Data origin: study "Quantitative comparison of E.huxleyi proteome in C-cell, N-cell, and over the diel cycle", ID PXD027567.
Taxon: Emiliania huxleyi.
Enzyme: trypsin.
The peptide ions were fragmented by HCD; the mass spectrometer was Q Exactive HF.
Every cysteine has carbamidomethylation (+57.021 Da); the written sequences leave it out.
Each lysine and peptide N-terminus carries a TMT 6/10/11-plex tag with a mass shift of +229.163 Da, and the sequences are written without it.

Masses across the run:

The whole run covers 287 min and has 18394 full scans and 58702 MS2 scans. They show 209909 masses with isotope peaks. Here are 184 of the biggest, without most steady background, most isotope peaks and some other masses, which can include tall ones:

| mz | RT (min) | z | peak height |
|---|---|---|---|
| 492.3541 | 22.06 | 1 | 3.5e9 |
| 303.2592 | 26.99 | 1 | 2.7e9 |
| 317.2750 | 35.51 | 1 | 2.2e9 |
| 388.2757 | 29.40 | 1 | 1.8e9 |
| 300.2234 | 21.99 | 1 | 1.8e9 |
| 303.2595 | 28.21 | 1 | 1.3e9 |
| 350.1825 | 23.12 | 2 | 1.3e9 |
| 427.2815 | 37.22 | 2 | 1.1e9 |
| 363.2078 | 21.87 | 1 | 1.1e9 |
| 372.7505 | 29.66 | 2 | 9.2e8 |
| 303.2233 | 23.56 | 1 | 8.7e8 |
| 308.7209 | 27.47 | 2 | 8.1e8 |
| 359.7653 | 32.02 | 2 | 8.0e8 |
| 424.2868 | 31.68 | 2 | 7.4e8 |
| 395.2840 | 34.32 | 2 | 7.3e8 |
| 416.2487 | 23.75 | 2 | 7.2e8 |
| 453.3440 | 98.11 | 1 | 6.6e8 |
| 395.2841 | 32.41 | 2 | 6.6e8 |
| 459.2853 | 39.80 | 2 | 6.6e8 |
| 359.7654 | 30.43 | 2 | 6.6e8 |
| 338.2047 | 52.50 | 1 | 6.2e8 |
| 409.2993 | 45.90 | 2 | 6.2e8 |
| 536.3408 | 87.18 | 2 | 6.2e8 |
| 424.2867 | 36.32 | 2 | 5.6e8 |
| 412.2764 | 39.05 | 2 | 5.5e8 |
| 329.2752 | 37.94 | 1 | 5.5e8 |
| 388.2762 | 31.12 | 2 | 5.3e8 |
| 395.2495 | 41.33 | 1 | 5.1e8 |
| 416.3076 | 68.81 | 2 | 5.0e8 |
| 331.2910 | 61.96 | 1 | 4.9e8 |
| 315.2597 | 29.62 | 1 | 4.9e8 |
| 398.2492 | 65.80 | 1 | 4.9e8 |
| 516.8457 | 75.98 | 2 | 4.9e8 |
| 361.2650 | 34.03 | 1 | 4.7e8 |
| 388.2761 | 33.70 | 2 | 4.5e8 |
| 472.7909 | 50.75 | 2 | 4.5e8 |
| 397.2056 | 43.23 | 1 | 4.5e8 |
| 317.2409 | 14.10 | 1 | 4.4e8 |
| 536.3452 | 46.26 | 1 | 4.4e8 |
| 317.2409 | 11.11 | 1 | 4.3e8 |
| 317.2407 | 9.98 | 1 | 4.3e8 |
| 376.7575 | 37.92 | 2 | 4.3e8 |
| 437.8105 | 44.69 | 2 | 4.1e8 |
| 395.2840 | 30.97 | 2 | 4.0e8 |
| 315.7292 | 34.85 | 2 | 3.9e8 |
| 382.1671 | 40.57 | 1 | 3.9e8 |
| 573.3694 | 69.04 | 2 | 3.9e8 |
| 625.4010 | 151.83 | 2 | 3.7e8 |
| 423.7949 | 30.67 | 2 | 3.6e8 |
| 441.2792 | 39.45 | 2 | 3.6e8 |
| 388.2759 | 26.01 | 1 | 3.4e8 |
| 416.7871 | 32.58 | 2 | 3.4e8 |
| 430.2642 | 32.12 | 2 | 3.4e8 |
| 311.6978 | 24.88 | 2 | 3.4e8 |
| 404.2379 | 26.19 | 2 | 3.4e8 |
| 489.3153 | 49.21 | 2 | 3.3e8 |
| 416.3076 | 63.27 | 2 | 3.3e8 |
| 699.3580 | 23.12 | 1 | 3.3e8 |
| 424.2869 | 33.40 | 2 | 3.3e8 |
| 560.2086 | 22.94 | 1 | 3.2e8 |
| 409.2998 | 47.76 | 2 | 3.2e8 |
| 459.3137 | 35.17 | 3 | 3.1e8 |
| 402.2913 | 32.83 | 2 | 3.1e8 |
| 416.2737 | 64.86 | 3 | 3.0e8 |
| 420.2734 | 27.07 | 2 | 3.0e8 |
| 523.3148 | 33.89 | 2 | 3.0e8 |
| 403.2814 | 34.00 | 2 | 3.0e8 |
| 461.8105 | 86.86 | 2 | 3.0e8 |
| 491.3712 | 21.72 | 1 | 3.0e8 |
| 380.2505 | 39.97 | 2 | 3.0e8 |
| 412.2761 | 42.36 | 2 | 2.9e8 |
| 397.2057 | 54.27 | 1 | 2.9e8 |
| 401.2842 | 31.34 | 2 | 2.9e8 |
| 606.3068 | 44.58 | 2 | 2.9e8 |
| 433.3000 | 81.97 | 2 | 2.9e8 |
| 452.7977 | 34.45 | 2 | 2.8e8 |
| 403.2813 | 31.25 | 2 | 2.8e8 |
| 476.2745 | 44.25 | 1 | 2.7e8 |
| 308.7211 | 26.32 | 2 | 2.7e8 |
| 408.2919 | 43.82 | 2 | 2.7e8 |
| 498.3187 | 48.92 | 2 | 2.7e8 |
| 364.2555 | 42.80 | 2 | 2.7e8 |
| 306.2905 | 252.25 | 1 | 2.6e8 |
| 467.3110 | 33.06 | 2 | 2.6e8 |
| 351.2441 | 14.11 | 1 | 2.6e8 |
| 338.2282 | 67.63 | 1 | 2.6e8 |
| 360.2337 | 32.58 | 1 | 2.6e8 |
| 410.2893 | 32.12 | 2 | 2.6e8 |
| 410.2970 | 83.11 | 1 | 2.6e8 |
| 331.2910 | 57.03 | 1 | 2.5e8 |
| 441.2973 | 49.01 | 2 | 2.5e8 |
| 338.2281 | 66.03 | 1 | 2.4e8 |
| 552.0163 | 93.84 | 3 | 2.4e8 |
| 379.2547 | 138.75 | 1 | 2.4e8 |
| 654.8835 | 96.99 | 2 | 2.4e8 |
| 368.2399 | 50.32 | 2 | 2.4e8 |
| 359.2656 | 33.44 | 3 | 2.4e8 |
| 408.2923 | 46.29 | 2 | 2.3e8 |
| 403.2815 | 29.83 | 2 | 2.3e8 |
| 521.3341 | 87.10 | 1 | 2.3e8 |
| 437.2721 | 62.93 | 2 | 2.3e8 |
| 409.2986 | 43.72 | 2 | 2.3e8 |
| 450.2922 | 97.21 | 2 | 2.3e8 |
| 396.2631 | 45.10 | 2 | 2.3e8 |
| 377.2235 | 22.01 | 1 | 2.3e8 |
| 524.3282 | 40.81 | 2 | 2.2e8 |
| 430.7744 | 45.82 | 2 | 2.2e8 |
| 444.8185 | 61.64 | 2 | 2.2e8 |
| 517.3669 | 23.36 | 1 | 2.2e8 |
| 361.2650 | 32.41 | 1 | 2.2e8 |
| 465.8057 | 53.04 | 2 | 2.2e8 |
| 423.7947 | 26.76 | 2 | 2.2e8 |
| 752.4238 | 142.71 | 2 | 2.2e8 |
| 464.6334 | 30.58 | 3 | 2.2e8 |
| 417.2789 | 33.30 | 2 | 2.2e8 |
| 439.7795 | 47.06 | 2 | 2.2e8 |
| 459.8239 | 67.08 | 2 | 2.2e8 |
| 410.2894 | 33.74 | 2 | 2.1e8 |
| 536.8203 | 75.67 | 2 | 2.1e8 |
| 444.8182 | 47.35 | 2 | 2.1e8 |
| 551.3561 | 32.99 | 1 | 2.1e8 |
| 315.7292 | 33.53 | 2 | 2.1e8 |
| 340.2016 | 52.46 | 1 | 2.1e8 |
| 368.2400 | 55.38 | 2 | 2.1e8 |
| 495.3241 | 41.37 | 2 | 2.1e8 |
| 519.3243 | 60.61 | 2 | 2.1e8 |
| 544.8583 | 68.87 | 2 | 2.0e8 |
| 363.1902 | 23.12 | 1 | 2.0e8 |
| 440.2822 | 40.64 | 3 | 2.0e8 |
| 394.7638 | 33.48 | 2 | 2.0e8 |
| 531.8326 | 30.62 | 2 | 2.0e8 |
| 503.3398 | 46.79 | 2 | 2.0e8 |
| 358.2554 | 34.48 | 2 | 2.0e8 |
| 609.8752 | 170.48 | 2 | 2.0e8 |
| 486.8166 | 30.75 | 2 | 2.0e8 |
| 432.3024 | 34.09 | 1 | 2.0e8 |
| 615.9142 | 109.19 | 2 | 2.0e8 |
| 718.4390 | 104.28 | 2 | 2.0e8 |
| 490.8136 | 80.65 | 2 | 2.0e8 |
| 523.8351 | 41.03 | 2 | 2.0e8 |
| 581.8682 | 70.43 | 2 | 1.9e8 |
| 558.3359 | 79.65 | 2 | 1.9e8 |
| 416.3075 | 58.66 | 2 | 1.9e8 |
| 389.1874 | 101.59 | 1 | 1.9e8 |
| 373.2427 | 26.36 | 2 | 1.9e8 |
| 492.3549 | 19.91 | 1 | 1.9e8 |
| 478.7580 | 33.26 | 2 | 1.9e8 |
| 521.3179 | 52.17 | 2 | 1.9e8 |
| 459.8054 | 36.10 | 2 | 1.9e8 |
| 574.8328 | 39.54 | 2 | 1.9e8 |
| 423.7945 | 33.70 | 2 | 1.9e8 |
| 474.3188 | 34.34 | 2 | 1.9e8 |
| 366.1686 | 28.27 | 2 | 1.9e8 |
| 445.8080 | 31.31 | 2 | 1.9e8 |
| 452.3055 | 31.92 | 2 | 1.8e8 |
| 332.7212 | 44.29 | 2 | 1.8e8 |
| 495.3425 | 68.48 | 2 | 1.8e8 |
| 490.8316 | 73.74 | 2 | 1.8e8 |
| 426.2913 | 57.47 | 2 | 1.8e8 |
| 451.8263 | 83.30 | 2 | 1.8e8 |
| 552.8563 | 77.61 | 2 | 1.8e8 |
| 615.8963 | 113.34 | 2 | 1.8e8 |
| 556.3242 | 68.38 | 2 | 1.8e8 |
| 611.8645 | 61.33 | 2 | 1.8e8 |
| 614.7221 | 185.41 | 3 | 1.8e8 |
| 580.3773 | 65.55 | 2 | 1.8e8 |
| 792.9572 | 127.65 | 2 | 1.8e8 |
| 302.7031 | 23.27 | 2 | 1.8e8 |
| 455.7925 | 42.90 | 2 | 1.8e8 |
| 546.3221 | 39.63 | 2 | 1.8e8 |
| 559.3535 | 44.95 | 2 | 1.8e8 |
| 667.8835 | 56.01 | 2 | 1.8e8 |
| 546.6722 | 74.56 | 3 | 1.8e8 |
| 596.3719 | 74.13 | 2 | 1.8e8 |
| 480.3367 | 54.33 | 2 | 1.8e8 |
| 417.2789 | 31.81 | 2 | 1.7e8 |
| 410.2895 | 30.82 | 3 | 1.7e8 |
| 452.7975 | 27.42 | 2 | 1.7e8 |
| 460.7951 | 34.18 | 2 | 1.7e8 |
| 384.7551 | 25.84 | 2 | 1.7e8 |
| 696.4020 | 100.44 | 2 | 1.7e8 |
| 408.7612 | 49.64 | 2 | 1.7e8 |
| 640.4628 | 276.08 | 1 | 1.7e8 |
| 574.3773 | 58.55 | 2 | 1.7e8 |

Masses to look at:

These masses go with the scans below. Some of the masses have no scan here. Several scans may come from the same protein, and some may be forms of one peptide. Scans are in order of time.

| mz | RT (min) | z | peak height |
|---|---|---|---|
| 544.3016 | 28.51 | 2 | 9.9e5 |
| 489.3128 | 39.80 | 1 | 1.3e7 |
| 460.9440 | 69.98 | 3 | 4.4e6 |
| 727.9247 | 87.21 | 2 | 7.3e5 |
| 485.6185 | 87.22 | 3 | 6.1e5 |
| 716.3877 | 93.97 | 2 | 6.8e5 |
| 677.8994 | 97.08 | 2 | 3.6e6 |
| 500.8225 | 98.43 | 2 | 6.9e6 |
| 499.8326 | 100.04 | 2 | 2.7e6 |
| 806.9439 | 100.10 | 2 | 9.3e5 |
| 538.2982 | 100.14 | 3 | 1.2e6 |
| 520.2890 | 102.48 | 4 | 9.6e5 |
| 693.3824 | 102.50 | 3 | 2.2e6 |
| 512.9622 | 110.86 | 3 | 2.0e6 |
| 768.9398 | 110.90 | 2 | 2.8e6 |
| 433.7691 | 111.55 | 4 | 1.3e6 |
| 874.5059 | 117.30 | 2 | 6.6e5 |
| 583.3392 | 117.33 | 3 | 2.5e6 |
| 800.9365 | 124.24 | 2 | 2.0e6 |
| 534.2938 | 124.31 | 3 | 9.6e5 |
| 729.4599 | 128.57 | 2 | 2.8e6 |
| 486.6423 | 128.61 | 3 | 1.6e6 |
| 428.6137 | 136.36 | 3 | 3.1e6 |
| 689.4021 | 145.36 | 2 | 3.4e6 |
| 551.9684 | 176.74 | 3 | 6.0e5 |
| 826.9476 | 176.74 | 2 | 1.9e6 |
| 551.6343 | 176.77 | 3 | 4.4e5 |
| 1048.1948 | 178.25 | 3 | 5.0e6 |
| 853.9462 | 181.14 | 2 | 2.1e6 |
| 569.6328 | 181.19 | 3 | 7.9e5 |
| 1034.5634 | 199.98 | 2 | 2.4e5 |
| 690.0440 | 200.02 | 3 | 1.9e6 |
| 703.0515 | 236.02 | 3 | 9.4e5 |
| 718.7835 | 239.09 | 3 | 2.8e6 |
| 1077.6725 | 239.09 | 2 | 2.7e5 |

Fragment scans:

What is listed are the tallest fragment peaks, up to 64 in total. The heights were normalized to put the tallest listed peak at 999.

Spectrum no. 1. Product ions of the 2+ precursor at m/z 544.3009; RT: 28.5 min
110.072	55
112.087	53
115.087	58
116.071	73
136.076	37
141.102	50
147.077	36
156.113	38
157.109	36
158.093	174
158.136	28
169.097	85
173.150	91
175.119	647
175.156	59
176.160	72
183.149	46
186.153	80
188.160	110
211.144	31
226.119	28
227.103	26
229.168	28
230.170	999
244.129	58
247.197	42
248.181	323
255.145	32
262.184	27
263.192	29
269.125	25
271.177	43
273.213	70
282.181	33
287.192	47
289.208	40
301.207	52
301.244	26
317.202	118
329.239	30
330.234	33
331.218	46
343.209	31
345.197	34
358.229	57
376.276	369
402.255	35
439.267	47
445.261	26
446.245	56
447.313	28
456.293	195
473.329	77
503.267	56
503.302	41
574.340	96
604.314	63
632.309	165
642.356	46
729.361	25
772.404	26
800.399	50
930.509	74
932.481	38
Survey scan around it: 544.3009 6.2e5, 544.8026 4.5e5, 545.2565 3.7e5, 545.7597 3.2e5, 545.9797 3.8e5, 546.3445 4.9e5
Interpretation: SEGEPALR [0.95]
Source protein: ATP phosphoribosyltransferase (EHUX00137_LOCUS14265, A0A7S3S4Z4)
Marked peaks: 230.170 = cleaved tag, 175.119 = y1, 456.293 = y4, 158.093 = y1-NH3, 632.309 = b4, 317.202 = b1, 604.314 = a4, 446.245 = b2, 503.267 = b3, 112.087 = imm R-NH3, 800.399 = b6, 439.267 = y4-NH3, 642.356 = y6, 271.177 = y2-NH3, 289.208 = a1, 157.109 = y1-H2O, 282.181 = internal PAL, 772.404 = a6, 729.361 = b5

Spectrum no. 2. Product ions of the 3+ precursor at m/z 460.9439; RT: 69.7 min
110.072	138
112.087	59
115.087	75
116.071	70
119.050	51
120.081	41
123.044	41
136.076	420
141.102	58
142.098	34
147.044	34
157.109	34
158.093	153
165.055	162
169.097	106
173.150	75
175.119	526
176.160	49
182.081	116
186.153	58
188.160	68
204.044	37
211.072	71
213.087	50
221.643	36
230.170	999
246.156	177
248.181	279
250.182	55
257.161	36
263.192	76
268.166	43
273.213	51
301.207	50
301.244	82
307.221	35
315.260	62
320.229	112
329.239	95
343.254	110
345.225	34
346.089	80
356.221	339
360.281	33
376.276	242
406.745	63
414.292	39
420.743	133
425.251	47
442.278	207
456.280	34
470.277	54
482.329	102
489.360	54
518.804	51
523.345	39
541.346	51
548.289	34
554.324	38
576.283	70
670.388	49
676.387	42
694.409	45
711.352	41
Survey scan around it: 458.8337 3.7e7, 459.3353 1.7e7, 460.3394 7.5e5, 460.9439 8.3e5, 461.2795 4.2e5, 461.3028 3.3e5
Interpretation: LRPDEVPAVR [0.99]
Source protein: ATP phosphoribosyltransferase (EHUX00137_LOCUS14265, A0A7S3S4Z4)
Marked peaks: 230.170 = cleaved tag, 175.119 = y1, 356.221 = b4++, 442.278 = y4, 158.093 = y1-NH3, 420.743 = b5++, 343.254 = b1, 482.329 = b2-NH3, 315.260 = a1, 112.087 = imm R-NH3, 250.182 = b2++, 470.277 = b6++, 541.346 = y5, 518.804 = b7++, 670.388 = y6, 425.251 = y4-NH3, 694.409 = b4-NH3, 268.166 = internal VPA, 554.324 = b8++, 257.161 = y2-NH3, 221.643 = y4++, 157.109 = y1-H2O, 345.225 = y3

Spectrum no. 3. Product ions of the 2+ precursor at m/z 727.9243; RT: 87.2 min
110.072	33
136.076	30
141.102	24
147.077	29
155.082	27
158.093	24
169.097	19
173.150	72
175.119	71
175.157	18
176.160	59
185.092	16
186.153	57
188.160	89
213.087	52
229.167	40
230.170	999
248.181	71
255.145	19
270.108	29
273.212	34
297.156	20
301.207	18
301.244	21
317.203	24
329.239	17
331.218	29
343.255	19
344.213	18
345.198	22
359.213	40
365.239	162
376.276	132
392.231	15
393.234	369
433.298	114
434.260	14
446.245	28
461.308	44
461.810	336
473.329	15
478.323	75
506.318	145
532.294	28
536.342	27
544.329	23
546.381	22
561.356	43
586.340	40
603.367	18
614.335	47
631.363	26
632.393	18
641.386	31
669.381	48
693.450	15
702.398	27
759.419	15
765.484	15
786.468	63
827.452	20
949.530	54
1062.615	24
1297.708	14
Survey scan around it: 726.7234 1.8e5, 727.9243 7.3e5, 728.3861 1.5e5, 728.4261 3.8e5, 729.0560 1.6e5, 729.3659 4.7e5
Interpretation: YIYGPAQGK [0.99]
Source protein: NAD-dependent epimerase/dehydratase domain-containing protein (EHUX00137_LOCUS19134, A0A7S3WFA1)
Marked peaks: 230.170 = cleaved tag, 393.234 = b1, 365.239 = a1, 506.318 = b2, 376.276 = y1, 433.298 = y2, 478.323 = a2, 786.468 = y6, 949.530 = y7, 669.381 = b3, 561.356 = y3, 641.386 = a3, 136.076 = imm Y, 1062.615 = y8, 544.329 = y3-NH3, 297.156 = internal PAQ, 632.393 = y4

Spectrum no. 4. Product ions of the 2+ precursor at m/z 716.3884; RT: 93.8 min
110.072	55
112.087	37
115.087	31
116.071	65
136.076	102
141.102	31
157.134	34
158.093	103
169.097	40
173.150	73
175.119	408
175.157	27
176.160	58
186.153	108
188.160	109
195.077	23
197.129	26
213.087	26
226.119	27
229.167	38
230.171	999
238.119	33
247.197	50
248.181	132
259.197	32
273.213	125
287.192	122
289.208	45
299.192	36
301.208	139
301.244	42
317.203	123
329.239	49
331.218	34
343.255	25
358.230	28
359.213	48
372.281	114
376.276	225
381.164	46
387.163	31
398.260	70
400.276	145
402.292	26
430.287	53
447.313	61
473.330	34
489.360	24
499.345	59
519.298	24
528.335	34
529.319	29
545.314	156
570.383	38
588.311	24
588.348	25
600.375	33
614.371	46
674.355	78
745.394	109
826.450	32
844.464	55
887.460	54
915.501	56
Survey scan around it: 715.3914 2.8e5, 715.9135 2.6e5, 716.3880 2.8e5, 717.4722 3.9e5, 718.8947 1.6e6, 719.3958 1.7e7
Interpretation: SLDEAVAINDR [0.99]
Source protein: ATP phosphoribosyltransferase (EHUX00137_LOCUS14265, A0A7S3S4Z4)
Marked peaks: 230.171 = cleaved tag, 175.119 = y1, 545.314 = b3, 317.203 = b1, 745.394 = b5, 158.093 = y1-NH3, 674.355 = b4, 915.501 = b7, 844.464 = b6, 887.460 = y8, 430.287 = b2, 289.208 = a1, 112.087 = imm R-NH3, 826.450 = b6-H2O, 387.163 = y3-NH3, 402.292 = a2, 588.311 = y5

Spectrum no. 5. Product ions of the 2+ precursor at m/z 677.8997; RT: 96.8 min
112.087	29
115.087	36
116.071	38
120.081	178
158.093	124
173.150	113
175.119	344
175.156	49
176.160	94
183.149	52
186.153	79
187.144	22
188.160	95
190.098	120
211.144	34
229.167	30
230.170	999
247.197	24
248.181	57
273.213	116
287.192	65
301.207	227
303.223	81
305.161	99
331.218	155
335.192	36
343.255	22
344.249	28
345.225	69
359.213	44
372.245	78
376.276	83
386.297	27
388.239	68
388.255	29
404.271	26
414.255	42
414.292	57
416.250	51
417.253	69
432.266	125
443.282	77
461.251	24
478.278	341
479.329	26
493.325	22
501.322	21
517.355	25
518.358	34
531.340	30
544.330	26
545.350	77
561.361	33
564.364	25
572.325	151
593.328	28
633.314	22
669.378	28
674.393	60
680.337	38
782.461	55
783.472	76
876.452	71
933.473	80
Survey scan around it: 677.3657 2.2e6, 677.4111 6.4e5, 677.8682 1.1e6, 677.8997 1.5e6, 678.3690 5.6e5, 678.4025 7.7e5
Interpretation: AAAEPIVEAVR [0.99]
Source protein: ATP phosphoribosyltransferase (EHUX00137_LOCUS14265, A0A7S3S4Z4)
Marked peaks: 230.170 = cleaved tag, 175.119 = y1, 301.207 = b1, 572.325 = b4, 158.093 = y1-NH3, 273.213 = a1, 372.245 = b2, 443.282 = b3, 783.472 = y7, 345.225 = y3, 782.461 = b6, 112.087 = imm R-NH3, 344.249 = a2, 669.378 = b5, 544.330 = a4
Probable co-eluting peptide: TTLESDGVFR [z=2] - 432.266 = b2, 478.278 = y4, 545.350 = b3, 674.393 = b4, 680.337 = y6, 876.452 = b6, 933.473 = b7

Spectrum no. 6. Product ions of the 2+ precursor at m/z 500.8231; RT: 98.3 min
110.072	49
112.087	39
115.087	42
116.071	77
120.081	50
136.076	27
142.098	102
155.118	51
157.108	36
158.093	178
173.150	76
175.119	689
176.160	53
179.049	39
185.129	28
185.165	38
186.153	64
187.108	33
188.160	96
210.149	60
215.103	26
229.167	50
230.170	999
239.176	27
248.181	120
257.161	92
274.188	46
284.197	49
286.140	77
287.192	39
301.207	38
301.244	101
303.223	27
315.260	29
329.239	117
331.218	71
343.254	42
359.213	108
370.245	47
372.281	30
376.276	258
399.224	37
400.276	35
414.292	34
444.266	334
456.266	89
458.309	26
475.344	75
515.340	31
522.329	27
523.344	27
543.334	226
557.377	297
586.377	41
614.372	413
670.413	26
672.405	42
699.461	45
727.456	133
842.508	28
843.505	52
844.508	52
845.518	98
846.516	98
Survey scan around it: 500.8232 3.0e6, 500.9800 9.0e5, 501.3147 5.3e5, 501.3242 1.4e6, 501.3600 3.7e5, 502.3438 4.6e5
Interpretation: VDVALVR [0.99]
Source protein: ATP phosphoribosyltransferase (EHUX00137_LOCUS14265, A0A7S3S4Z4)
Marked peaks: 230.170 = cleaved tag, 175.119 = y1, 614.372 = b4, 444.266 = b2, 557.377 = y5, 543.334 = b3, 158.093 = y1-NH3, 727.456 = b5, 329.239 = b1, 301.244 = a1, 257.161 = y2-NH3, 286.140 = internal DVA, 284.197 = internal VAL, 370.245 = y3-NH3, 274.188 = y2, 699.461 = a5, 672.405 = y6, 586.377 = a4, 112.087 = imm R-NH3, 399.224 = internal DVAL, 157.108 = y1-H2O, 187.108 = internal DV-CO, 515.340 = a3, 185.129 = internal AL, 458.309 = y4, 215.103 = internal DV

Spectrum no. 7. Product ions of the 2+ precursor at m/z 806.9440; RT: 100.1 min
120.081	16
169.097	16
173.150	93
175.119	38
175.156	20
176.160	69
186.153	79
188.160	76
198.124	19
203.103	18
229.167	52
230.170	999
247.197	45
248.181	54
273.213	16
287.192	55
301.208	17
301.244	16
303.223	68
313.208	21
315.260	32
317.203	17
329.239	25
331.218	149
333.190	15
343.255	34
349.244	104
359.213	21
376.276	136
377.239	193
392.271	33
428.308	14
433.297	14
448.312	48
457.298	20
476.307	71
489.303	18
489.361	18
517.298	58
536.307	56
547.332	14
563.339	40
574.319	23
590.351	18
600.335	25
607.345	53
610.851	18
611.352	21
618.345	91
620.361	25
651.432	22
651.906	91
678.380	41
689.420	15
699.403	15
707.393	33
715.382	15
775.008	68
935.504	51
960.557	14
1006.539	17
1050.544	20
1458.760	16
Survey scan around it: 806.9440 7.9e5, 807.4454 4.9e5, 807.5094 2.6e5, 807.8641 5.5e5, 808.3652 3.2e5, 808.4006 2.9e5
Interpretation: FVSGSVEAACK [0.99]
Source protein: ATP phosphoribosyltransferase (EHUX00137_LOCUS14265, A0A7S3S4Z4)
Marked peaks: 230.170 = cleaved tag, 377.239 = b1, 376.276 = y1, 349.244 = a1, 476.307 = b2, 536.307 = y2, 607.345 = y3, 935.504 = b7, 448.312 = a2, 678.380 = y4, 563.339 = b3, 707.393 = b5, 620.361 = b4, 1050.544 = y8, 1006.539 = b8, 120.081 = imm F

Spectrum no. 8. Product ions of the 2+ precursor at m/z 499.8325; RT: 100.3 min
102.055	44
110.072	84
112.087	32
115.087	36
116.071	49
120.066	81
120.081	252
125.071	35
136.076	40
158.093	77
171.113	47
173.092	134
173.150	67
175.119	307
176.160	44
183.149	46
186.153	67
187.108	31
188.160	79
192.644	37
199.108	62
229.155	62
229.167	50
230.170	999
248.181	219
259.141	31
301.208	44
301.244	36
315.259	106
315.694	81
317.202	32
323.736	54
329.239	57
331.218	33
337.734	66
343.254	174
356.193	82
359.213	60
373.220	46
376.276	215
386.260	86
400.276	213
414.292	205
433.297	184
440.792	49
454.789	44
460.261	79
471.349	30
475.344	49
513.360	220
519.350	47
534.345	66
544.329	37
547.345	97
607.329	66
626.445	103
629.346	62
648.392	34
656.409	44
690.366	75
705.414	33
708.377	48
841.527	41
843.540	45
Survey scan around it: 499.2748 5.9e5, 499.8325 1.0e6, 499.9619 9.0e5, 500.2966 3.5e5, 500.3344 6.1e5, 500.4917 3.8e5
Interpretation: LAVLPTR [0.40]; else something else [0.60]
Source protein: ATP phosphoribosyltransferase (EHUX00137_LOCUS14265, A0A7S3S4Z4), if the peptide is right
Marked peaks: 230.170 = cleaved tag, 175.119 = y1, 513.360 = b3, 414.292 = b2, 343.254 = b1, 315.259 = a1, 626.445 = b4, 356.193 = y3-NH3, 158.093 = y1-NH3, 373.220 = y3, 656.409 = y6, 112.087 = imm R-NH3, 259.141 = y2-NH3

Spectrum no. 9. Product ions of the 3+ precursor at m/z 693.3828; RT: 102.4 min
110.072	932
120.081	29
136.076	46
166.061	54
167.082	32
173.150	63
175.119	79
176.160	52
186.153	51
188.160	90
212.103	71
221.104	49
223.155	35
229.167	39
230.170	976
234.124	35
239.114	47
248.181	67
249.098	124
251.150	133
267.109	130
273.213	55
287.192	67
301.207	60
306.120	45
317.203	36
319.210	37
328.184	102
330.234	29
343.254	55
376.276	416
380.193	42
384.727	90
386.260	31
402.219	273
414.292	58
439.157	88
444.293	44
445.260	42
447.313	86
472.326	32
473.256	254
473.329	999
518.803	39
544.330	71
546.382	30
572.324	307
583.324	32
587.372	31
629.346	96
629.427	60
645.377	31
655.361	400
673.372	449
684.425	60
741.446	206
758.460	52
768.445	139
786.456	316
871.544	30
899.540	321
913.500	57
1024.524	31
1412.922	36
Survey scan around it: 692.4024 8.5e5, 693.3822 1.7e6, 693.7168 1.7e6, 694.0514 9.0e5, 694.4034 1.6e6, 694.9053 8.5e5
Interpretation: GDAVTILHEGDGPNPK [0.99]
Source protein: NAD-dependent epimerase/dehydratase domain-containing protein (EHUX00137_LOCUS19134, A0A7S3WFA1)
Marked peaks: 473.329 = y2, 230.170 = cleaved tag, 110.072 = imm H, 673.372 = b5, 376.276 = y1, 655.361 = b5-H2O, 899.540 = b7, 786.456 = b6, 572.324 = b4, 402.219 = b2, 473.256 = b3, 741.446 = y5, 768.445 = b6-H2O, 251.150 = internal LH, 267.109 = internal HE, 249.098 = internal HE-H2O, 439.157 = internal HEGD, 212.103 = internal PN, 544.330 = a4, 287.192 = b1, 684.425 = y4, 913.500 = y7, 758.460 = a6, 239.114 = internal HE-CO, 445.260 = a3, 380.193 = internal LHE, 518.803 = b8++, 223.155 = internal LH-CO, 583.324 = b9++, 645.377 = a5, 1024.524 = y8-H2O, 587.372 = y3, 871.544 = a7

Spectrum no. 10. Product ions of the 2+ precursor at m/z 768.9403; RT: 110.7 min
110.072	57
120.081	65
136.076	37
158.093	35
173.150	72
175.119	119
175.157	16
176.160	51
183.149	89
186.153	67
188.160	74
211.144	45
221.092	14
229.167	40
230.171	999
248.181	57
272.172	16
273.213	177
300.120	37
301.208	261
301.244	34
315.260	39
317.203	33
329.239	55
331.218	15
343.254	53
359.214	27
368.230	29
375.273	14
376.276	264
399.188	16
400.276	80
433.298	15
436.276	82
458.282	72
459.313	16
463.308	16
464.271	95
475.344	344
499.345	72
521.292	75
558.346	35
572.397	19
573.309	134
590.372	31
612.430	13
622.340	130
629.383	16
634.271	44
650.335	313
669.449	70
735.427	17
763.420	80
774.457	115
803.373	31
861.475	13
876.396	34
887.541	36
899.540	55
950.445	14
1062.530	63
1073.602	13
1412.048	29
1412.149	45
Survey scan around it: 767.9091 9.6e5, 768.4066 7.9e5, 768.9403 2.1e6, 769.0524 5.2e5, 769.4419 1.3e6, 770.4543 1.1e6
Interpretation: AYGELPSDVK [0.99]
Source protein: NAD-dependent epimerase/dehydratase domain-containing protein (EHUX00137_LOCUS19134, A0A7S3WFA1)
Marked peaks: 230.171 = cleaved tag, 475.344 = y2, 650.335 = b4, 376.276 = y1, 301.208 = b1, 273.213 = a1, 622.340 = a4, 774.457 = y5, 464.271 = b2, 436.276 = a2, 763.420 = b5, 521.292 = b3, 1062.530 = b8, 136.076 = imm Y, 300.120 = internal PSD, 887.541 = y6, 590.372 = y3, 735.427 = a5, 399.188 = internal PSDV, 1073.602 = y8

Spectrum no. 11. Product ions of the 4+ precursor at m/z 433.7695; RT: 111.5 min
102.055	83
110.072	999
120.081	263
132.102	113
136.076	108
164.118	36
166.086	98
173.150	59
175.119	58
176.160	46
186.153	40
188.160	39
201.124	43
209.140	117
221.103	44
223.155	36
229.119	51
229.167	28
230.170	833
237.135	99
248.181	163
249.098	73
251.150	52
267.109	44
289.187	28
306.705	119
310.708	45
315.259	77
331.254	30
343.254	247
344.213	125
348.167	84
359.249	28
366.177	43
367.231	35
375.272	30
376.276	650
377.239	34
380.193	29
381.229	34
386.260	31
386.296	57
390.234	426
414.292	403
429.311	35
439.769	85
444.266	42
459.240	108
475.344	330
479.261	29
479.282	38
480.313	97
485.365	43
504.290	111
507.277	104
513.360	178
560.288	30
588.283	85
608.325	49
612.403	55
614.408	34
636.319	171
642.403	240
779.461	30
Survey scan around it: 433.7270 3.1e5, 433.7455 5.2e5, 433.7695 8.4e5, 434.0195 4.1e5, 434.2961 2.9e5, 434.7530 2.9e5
Interpretation: LAVEHVELHVK [0.99]
Source protein: ATP phosphoribosyltransferase (EHUX00137_LOCUS14265, A0A7S3S4Z4)
Marked peaks: 110.072 = imm H, 230.170 = cleaved tag, 376.276 = y1, 390.234 = b5++, 414.292 = b2, 475.344 = y2, 343.254 = b1, 642.403 = b4, 513.360 = b3, 306.705 = y3++, 209.140 = internal HV-CO, 504.290 = b7++, 237.135 = internal HV, 439.769 = b6++, 348.167 = internal VEH-H2O, 102.055 = imm E, 315.259 = a1, 249.098 = internal EH-H2O, 386.296 = a2, 612.403 = y3, 251.150 = internal LH, 229.119 = internal VE, 267.109 = internal EH, 485.365 = a3, 201.124 = internal VE-CO, 366.177 = internal VEH, 223.155 = internal LH-CO, 381.229 = b5-H2O++, 614.408 = a4, 779.461 = b5, 479.261 = internal HVEL, 380.193 = internal ELH, 359.249 = y1-NH3

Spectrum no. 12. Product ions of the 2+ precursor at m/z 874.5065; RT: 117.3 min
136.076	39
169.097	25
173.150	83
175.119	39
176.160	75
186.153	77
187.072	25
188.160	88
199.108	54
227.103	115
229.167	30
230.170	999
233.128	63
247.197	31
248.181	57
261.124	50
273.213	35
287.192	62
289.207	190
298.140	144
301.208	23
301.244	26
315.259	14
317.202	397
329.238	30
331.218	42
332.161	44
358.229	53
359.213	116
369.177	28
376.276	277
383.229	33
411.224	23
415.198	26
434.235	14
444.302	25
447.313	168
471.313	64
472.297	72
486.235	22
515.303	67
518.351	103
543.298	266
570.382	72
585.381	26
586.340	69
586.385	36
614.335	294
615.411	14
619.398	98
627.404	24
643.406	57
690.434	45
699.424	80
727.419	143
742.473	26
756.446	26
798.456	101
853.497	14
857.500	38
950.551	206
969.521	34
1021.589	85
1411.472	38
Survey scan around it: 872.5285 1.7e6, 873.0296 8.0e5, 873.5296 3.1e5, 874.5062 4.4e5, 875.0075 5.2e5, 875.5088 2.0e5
Interpretation: SPEAIAPYATAAK [0.99]
Source protein: NAD-dependent epimerase/dehydratase domain-containing protein (EHUX00137_LOCUS19134, A0A7S3WFA1)
Marked peaks: 230.170 = cleaved tag, 317.202 = b1, 614.335 = b4, 376.276 = y1, 543.298 = b3, 950.551 = y7, 289.207 = a1, 447.313 = y2, 298.140 = internal PEA, 727.419 = b5, 227.103 = internal PE, 518.351 = y3, 798.456 = b6, 619.398 = y4, 1021.589 = y8, 699.424 = a5, 586.340 = a4, 515.303 = a3, 233.128 = internal PY-CO, 199.108 = internal PE-CO, 261.124 = internal PY, 690.434 = y5, 332.161 = internal APY, 136.076 = imm Y, 169.097 = internal AP, 411.224 = internal PEAI, 853.497 = y6

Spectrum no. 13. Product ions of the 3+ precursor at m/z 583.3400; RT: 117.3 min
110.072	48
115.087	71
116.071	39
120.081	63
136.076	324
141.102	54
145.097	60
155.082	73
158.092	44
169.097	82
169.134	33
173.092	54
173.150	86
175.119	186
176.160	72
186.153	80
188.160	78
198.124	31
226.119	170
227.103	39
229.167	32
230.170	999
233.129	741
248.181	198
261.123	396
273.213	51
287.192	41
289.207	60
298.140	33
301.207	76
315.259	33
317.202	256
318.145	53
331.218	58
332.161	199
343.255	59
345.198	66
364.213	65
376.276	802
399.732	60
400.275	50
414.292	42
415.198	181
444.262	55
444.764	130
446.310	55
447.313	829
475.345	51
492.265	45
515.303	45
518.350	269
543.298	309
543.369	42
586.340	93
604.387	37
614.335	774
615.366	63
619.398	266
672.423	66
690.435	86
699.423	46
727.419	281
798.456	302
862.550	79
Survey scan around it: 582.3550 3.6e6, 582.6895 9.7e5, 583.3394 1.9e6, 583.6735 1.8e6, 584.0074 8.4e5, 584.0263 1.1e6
Same neutral mass as scan 12, at another charge and at about the same time. Recurring here: scan 12's b4, b5, b6, y1, y2, y3, y4 and y5.
Interpretation: SPEAIAPYATAAK [0.99]
Source protein: NAD-dependent epimerase/dehydratase domain-containing protein (EHUX00137_LOCUS19134, A0A7S3WFA1)
Marked peaks: 230.170 = cleaved tag, 447.313 = y2, 376.276 = y1, 614.335 = b4, 233.129 = internal PY-CO, 261.123 = internal PY, 136.076 = imm Y, 543.298 = b3, 798.456 = b6, 727.419 = b5, 518.350 = y3, 619.398 = y4, 317.202 = b1, 332.161 = internal APY, 586.340 = a4, 690.435 = y5, 169.097 = internal AP, 155.082 = internal AT-H2O, 672.423 = y5-H2O, 289.207 = a1, 145.097 = internal AT-CO, 173.092 = internal AT, 141.102 = internal AP-CO, 699.423 = a5, 515.303 = a3, 227.103 = internal PE, 298.140 = internal PEA

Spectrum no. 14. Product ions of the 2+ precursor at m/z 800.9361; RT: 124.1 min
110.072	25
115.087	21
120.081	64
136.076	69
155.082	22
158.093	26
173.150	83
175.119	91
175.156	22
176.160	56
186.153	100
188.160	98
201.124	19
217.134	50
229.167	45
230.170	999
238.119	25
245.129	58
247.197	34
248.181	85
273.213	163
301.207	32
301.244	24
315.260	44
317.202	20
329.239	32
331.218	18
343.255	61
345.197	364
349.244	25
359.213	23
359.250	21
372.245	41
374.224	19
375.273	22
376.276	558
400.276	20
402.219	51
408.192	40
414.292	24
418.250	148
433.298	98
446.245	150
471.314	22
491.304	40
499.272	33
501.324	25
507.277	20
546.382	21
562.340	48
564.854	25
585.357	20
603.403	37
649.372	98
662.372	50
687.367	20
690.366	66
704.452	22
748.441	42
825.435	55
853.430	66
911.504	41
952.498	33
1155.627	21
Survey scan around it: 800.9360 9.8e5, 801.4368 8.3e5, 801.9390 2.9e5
Interpretation: DTPFYVSADK [0.99]
Source protein: NAD-dependent epimerase/dehydratase domain-containing protein (EHUX00137_LOCUS19134, A0A7S3WFA1)
Marked peaks: 230.170 = cleaved tag, 376.276 = y1, 345.197 = b1, 446.245 = b2, 418.250 = a2, 649.372 = y4, 136.076 = imm Y, 690.366 = b4, 853.430 = b5, 120.081 = imm F, 825.435 = a5, 662.372 = a4, 562.340 = y3, 748.441 = y5, 911.504 = y6, 491.304 = y2, 408.192 = internal PFY, 952.498 = b6, 1155.627 = y8, 359.250 = y1-NH3, 317.202 = a1

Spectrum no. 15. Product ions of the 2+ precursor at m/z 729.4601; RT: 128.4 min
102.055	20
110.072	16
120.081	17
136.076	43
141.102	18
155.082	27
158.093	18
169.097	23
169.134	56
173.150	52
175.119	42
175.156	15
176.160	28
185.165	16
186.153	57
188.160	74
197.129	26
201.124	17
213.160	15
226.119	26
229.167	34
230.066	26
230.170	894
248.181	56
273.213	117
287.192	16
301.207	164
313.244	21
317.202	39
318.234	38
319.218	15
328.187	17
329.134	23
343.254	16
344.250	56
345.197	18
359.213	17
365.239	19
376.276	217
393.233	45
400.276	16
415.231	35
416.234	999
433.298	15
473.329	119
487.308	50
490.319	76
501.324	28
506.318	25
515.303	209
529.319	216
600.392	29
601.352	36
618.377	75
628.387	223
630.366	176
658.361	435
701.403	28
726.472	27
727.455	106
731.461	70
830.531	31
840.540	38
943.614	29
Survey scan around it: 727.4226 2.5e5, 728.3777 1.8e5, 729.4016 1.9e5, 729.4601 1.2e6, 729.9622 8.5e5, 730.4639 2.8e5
Interpretation: ADVLVIQNK [0.99]
Source protein: NAD-dependent epimerase/dehydratase domain-containing protein (EHUX00137_LOCUS19134, A0A7S3WFA1)
Marked peaks: 416.234 = b2, 230.170 = cleaved tag, 628.387 = b4, 376.276 = y1, 515.303 = b3, 301.207 = b1, 273.213 = a1, 727.455 = b5, 490.319 = y2, 618.377 = y3, 731.461 = y4, 487.308 = a3, 840.540 = b6, 601.352 = y3-NH3, 830.531 = y5, 943.614 = y6, 600.392 = a4, 328.187 = internal DVL, 185.165 = internal VL-CO, 213.160 = internal VL

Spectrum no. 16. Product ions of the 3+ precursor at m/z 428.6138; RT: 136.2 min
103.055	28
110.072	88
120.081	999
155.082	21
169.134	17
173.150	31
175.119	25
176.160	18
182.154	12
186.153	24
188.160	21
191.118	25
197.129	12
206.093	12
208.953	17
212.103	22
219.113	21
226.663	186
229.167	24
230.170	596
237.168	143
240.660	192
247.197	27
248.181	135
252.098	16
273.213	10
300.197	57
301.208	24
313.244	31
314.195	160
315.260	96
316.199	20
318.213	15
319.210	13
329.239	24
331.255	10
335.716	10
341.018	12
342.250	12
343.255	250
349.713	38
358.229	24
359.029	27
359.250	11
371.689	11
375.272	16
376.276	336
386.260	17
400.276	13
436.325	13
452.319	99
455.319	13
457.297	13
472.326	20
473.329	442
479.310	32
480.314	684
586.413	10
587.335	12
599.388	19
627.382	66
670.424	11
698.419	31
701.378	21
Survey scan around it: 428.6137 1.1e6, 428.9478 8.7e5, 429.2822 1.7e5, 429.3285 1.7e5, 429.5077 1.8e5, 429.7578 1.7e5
Interpretation: LHFALPK [0.99]
Source protein: ATP phosphoribosyltransferase (EHUX00137_LOCUS14265, A0A7S3S4Z4)
Marked peaks: 120.081 = imm F, 480.314 = b2, 230.170 = cleaved tag, 473.329 = y2, 376.276 = y1, 343.255 = b1, 240.660 = b2++, 314.195 = b3++, 237.168 = y2++, 452.319 = a2, 315.260 = a1, 110.072 = imm H, 627.382 = b3, 349.713 = b4++, 698.419 = b4, 191.118 = internal FA-CO, 219.113 = internal FA, 599.388 = a3, 455.319 = y2-H2O, 359.250 = y1-NH3, 670.424 = a4, 586.413 = y3

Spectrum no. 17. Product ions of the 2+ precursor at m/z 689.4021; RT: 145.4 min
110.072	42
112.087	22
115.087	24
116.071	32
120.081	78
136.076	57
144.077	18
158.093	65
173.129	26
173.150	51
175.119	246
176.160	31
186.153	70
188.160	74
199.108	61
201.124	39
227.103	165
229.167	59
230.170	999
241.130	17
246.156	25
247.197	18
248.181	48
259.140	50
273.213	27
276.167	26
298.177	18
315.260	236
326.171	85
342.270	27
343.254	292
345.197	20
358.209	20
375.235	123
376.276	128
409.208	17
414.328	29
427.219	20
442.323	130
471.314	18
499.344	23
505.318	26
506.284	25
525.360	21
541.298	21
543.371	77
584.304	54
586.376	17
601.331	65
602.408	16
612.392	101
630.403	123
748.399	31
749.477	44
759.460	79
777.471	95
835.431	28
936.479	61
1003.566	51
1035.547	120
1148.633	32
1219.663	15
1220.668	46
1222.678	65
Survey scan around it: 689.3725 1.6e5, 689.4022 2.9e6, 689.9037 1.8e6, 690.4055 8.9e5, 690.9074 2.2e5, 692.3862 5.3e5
Interpretation: IVTSFPEVTR [0.99]
Source protein: ATP phosphoribosyltransferase (EHUX00137_LOCUS14265, A0A7S3S4Z4)
Marked peaks: 230.170 = cleaved tag, 343.254 = b1, 175.119 = y1, 315.260 = a1, 227.103 = internal PE, 442.323 = b2, 630.403 = b4, 375.235 = y3, 1035.547 = y9, 612.392 = b4-H2O, 777.471 = b5, 326.171 = internal PEV, 759.460 = b5-H2O, 120.081 = imm F, 543.371 = b3, 158.093 = y1-NH3, 601.331 = y5, 936.479 = y8, 199.108 = internal PE-CO, 584.304 = y5-NH3, 1003.566 = b7, 259.140 = y2-NH3, 749.477 = a5, 201.124 = internal VT, 748.399 = y6, 414.328 = a2, 835.431 = y7, 173.129 = internal VT-CO, 276.167 = y2, 112.087 = imm R-NH3, 525.360 = b3-H2O, 358.209 = y3-NH3, 427.219 = internal PEVT, 602.408 = a4

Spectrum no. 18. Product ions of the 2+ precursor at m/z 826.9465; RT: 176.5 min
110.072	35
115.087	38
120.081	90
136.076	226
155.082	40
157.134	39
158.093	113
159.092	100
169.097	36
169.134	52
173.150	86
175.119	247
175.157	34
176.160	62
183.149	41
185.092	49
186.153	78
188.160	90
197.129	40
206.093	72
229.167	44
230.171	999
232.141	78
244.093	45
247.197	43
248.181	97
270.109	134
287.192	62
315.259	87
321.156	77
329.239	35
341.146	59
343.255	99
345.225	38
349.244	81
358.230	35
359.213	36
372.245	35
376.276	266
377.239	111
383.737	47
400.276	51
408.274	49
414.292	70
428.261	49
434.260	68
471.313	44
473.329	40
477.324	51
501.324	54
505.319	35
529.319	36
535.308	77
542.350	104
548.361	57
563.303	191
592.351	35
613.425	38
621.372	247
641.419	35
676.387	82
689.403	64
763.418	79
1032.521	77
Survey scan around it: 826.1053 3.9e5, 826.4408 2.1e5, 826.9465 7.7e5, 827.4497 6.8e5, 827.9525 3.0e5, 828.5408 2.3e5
Interpretation: FGELSPGDALVYR [0.99]
Source protein: ATP phosphoribosyltransferase (EHUX00137_LOCUS14265, A0A7S3S4Z4)
Marked peaks: 230.171 = cleaved tag, 175.119 = y1, 621.372 = y5, 136.076 = imm Y, 563.303 = b3, 270.109 = internal PGD, 158.093 = y1-NH3, 377.239 = b1, 120.081 = imm F, 676.387 = b4, 349.244 = a1, 763.418 = b5, 1032.521 = b8, 535.308 = a3, 321.156 = y2-NH3, 434.260 = b2, 341.146 = internal PGDA, 244.093 = internal GDA

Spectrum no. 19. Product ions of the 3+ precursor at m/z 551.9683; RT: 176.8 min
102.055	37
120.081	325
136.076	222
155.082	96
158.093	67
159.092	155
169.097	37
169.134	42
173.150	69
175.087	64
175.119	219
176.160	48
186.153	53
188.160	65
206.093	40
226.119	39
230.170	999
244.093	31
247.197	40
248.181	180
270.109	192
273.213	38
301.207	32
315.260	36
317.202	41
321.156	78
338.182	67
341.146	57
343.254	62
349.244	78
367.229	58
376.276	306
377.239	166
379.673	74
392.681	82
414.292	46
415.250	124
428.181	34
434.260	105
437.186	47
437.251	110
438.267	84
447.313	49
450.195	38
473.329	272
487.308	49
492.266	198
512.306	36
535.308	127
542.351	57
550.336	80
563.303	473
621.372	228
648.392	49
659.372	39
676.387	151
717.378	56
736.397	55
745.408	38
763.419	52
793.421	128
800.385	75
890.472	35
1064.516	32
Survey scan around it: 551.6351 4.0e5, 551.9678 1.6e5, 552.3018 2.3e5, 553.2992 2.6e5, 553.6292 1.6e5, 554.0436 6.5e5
Interpretation: FGELSPGDALVYR at M+1 [0.99]
Source protein: ATP phosphoribosyltransferase (EHUX00137_LOCUS14265, A0A7S3S4Z4)
Marked peaks: 230.170 = cleaved tag, 563.303 = b3, 120.081 = imm F, 621.372 = y5, 136.076 = imm Y, 175.119 = y1, 270.109 = internal PGD, 377.239 = b1, 676.387 = b4, 793.421 = y7, 535.308 = a3, 437.251 = y3, 434.260 = b2, 550.336 = y4, 321.156 = y2-NH3, 349.244 = a1, 338.182 = y2, 158.093 = y1-NH3, 341.146 = internal PGDA, 736.397 = y6, 763.419 = b5, 648.392 = a4, 745.408 = b5-H2O, 102.055 = imm E, 890.472 = y8, 244.093 = internal GDA

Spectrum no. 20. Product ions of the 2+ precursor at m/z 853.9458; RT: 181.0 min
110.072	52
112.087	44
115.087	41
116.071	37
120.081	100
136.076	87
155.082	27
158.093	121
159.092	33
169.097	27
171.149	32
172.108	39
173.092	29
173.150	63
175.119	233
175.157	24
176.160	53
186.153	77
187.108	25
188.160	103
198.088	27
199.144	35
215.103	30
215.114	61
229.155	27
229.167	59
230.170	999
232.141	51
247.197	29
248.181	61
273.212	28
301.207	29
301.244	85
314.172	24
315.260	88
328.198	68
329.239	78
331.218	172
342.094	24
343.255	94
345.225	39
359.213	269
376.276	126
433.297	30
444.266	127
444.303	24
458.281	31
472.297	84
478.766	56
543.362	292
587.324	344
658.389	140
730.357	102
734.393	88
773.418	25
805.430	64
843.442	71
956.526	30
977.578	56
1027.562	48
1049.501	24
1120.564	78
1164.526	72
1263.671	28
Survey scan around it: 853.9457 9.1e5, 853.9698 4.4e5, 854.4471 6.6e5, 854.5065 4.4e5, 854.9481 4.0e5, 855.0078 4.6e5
Interpretation: ELDFAEDDVVLGR [0.99]
Source protein: NAD-dependent epimerase/dehydratase domain-containing protein (EHUX00137_LOCUS19134, A0A7S3WFA1)
Marked peaks: 230.170 = cleaved tag, 587.324 = b3, 543.362 = y5, 359.213 = b1, 175.119 = y1, 331.218 = a1, 658.389 = y6, 158.093 = y1-NH3, 120.081 = imm F, 734.393 = b4, 472.297 = b2, 1120.564 = y10, 1164.526 = b8, 328.198 = y3-NH3, 805.430 = b5, 215.114 = y2-NH3, 232.141 = y2, 112.087 = imm R-NH3, 345.225 = y3, 199.144 = internal VV, 171.149 = internal VV-CO, 215.103 = internal DV, 187.108 = internal DV-CO, 773.418 = y7, 444.303 = a2, 314.172 = internal DVV, 1049.501 = b7

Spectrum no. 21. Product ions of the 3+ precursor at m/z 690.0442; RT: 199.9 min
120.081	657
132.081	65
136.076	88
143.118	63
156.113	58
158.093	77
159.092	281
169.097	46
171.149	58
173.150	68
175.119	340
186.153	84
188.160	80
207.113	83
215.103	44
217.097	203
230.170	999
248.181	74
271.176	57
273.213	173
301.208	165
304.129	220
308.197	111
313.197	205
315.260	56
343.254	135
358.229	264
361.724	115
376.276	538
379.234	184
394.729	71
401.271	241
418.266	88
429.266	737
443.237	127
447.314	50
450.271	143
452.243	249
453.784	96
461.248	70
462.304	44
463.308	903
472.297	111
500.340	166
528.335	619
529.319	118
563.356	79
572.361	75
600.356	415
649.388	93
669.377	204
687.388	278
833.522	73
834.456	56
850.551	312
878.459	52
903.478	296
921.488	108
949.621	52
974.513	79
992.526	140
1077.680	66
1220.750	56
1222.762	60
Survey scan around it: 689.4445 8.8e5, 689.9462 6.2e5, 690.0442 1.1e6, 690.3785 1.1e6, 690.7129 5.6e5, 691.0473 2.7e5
Interpretation: LEGASFSAVVDNWSK [0.99]
Source protein: NAD-dependent epimerase/dehydratase domain-containing protein (EHUX00137_LOCUS19134, A0A7S3WFA1)
Marked peaks: 230.170 = cleaved tag, 463.308 = y2, 120.081 = imm F, 376.276 = y1, 600.356 = b4, 903.478 = b7-H2O, 159.092 = imm W, 687.388 = b5, 669.377 = b5-H2O, 992.526 = b8, 343.254 = b1, 529.319 = b3, 472.297 = b2, 921.488 = b7, 649.388 = y3, 974.513 = b8-H2O, 572.361 = a4, 315.260 = a1, 834.456 = b6, 878.459 = y5

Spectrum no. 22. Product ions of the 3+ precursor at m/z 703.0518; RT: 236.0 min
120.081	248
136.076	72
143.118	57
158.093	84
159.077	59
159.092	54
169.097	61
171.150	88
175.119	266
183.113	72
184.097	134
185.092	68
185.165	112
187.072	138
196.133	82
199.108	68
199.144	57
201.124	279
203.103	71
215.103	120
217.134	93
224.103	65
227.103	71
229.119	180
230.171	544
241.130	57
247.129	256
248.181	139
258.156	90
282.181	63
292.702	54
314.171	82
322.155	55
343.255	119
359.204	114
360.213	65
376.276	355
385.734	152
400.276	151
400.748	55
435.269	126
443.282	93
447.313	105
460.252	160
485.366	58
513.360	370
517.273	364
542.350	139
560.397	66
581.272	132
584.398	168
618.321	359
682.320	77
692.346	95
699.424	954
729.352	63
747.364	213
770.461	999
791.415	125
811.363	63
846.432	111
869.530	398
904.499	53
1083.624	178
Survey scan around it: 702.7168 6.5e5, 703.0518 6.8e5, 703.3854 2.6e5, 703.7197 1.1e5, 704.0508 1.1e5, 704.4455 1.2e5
Interpretation: LGLADAVVDLVETGTTM(ox)R at M+1 [0.99]
Source protein: ATP phosphoribosyltransferase (EHUX00137_LOCUS14265, A0A7S3S4Z4)
Marked peaks: 770.461 = b6, 699.424 = b5, 230.171 = cleaved tag, 869.530 = b7, 513.360 = b3, 517.273 = y5-CH4SO, 618.321 = y6-CH4SO, 175.119 = y1, 747.364 = y7-CH4SO, 1083.624 = b9, 584.398 = b4, 460.252 = y4-CH4SO, 400.276 = b2, 581.272 = y5, 343.255 = b1, 359.204 = y3-CH4SO, 846.432 = y8-CH4SO, 258.156 = y2-CH4SO, 158.093 = y1-NH3, 314.171 = internal VVD, 682.320 = y6, 811.363 = y7, 485.366 = a3, 322.155 = y2

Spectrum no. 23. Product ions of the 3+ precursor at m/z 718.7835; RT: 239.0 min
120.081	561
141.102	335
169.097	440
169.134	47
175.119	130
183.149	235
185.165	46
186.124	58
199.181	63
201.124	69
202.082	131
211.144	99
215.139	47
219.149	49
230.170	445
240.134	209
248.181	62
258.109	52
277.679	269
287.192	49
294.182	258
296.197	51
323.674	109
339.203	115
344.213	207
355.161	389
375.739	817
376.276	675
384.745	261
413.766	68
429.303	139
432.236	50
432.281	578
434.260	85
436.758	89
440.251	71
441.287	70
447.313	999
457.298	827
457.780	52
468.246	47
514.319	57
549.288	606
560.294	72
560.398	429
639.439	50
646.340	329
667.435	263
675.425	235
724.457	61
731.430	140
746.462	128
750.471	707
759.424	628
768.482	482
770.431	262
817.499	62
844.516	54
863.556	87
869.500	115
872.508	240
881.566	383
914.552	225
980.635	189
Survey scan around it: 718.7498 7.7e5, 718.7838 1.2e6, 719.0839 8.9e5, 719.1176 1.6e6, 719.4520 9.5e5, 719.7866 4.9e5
Interpretation: NLPITLVFLPAADIAK [0.99]
Source protein: ATP phosphoribosyltransferase (EHUX00137_LOCUS14265, A0A7S3S4Z4)
Marked peaks: 447.313 = y2, 457.298 = b2, 750.471 = b5-H2O, 376.276 = y1, 120.081 = imm F, 768.482 = b5, 230.170 = cleaved tag, 169.097 = internal PA, 560.398 = y3, 355.161 = internal PAAD, 881.566 = b6, 141.102 = internal PA-CO, 667.435 = b4, 675.425 = y4, 183.149 = internal LP-CO, 914.552 = y7, 240.134 = internal PAA, 344.213 = b1, 980.635 = b7, 429.303 = a2, 746.462 = y5, 211.144 = internal LP, 863.556 = b6-H2O, 817.499 = y6, 514.319 = y8++, 457.780 = y7++, 258.109 = internal AAD, 639.439 = a4, 215.139 = internal IT, 468.246 = internal PAADI
Probable co-eluting peptide: GFDPLLLSNVVPIQWAR [z=3] - 175.119 = y1, 432.236 = y3, 434.260 = b2, 549.288 = b3, 560.294 = y4, 646.340 = b4, 759.424 = b5, 770.431 = y6, 869.500 = y7, 872.508 = b6

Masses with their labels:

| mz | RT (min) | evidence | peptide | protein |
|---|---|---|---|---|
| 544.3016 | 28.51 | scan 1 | SEGEPALR | ATP phosphoribosyltransferase (A0A7S3S4Z4) |
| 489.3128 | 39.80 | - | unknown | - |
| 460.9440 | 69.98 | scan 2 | LRPDEVPAVR | ATP phosphoribosyltransferase (A0A7S3S4Z4) |
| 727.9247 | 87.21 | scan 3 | YIYGPAQGK | NAD-dependent epimerase/dehydratase domain-containing protein (A0A7S3WFA1) |
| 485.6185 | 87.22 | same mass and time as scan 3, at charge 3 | YIYGPAQGK | NAD-dependent epimerase/dehydratase domain-containing protein (A0A7S3WFA1) |
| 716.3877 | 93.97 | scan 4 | SLDEAVAINDR | ATP phosphoribosyltransferase (A0A7S3S4Z4) |
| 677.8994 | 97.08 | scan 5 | AAAEPIVEAVR | ATP phosphoribosyltransferase (A0A7S3S4Z4) |
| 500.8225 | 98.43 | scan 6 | VDVALVR | ATP phosphoribosyltransferase (A0A7S3S4Z4) |
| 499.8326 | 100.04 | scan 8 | LAVLPTR (only a guess) | ATP phosphoribosyltransferase (A0A7S3S4Z4), if the peptide is right |
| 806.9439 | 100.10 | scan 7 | FVSGSVEAACK | ATP phosphoribosyltransferase (A0A7S3S4Z4) |
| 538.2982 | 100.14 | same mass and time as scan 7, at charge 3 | FVSGSVEAACK | ATP phosphoribosyltransferase (A0A7S3S4Z4) |
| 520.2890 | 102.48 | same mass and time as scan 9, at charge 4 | GDAVTILHEGDGPNPK | NAD-dependent epimerase/dehydratase domain-containing protein (A0A7S3WFA1) |
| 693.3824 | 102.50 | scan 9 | GDAVTILHEGDGPNPK | NAD-dependent epimerase/dehydratase domain-containing protein (A0A7S3WFA1) |
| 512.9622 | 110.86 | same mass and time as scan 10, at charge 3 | AYGELPSDVK | NAD-dependent epimerase/dehydratase domain-containing protein (A0A7S3WFA1) |
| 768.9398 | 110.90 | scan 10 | AYGELPSDVK | NAD-dependent epimerase/dehydratase domain-containing protein (A0A7S3WFA1) |
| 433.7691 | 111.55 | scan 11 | LAVEHVELHVK | ATP phosphoribosyltransferase (A0A7S3S4Z4) |
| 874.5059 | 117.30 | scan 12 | SPEAIAPYATAAK | NAD-dependent epimerase/dehydratase domain-containing protein (A0A7S3WFA1) |
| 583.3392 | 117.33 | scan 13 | SPEAIAPYATAAK | NAD-dependent epimerase/dehydratase domain-containing protein (A0A7S3WFA1) |
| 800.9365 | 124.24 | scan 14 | DTPFYVSADK | NAD-dependent epimerase/dehydratase domain-containing protein (A0A7S3WFA1) |
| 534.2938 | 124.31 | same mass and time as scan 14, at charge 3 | DTPFYVSADK | NAD-dependent epimerase/dehydratase domain-containing protein (A0A7S3WFA1) |
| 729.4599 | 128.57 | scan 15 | ADVLVIQNK | NAD-dependent epimerase/dehydratase domain-containing protein (A0A7S3WFA1) |
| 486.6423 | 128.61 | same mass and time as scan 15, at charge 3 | ADVLVIQNK | NAD-dependent epimerase/dehydratase domain-containing protein (A0A7S3WFA1) |
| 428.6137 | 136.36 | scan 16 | LHFALPK | ATP phosphoribosyltransferase (A0A7S3S4Z4) |
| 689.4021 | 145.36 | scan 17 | IVTSFPEVTR | ATP phosphoribosyltransferase (A0A7S3S4Z4) |
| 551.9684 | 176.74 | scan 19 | FGELSPGDALVYR at M+1 | ATP phosphoribosyltransferase (A0A7S3S4Z4) |
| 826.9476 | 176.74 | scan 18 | FGELSPGDALVYR | ATP phosphoribosyltransferase (A0A7S3S4Z4) |
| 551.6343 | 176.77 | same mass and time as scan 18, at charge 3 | FGELSPGDALVYR | ATP phosphoribosyltransferase (A0A7S3S4Z4) |
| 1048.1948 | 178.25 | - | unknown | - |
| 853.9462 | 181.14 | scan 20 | ELDFAEDDVVLGR | NAD-dependent epimerase/dehydratase domain-containing protein (A0A7S3WFA1) |
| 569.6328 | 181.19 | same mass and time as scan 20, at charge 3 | ELDFAEDDVVLGR | NAD-dependent epimerase/dehydratase domain-containing protein (A0A7S3WFA1) |
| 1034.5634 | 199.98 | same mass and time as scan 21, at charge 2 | LEGASFSAVVDNWSK | NAD-dependent epimerase/dehydratase domain-containing protein (A0A7S3WFA1) |
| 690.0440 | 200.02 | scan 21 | LEGASFSAVVDNWSK | NAD-dependent epimerase/dehydratase domain-containing protein (A0A7S3WFA1) |
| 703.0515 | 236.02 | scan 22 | LGLADAVVDLVETGTTM(ox)R at M+1 | ATP phosphoribosyltransferase (A0A7S3S4Z4) |
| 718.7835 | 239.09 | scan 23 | NLPITLVFLPAADIAK | ATP phosphoribosyltransferase (A0A7S3S4Z4) |
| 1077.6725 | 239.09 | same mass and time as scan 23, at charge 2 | NLPITLVFLPAADIAK | ATP phosphoribosyltransferase (A0A7S3S4Z4) |

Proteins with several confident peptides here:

- Scans 1, 2, 4, 5, 6, 7, 11, 16, 17, 18, 19, 22 and 23: 12 peptides of ATP phosphoribosyltransferase (EHUX00137_LOCUS14265, A0A7S3S4Z4). These scans cover residues 22-31, 41-59, 65-77, 318-339, 461-467, 492-514, 572-581 and 599-627 of its 855 residues. Scan 8 may belong here too.
- Scans 3, 9, 10, 12, 13, 14, 15, 20 and 21: 8 peptides of NAD-dependent epimerase/dehydratase domain-containing protein (EHUX00137_LOCUS19134, A0A7S3WFA1). These scans cover residues 65-73, 92-107, 112-121, 138-165, 223-231, 332-341 and 375-387 of its 390 residues.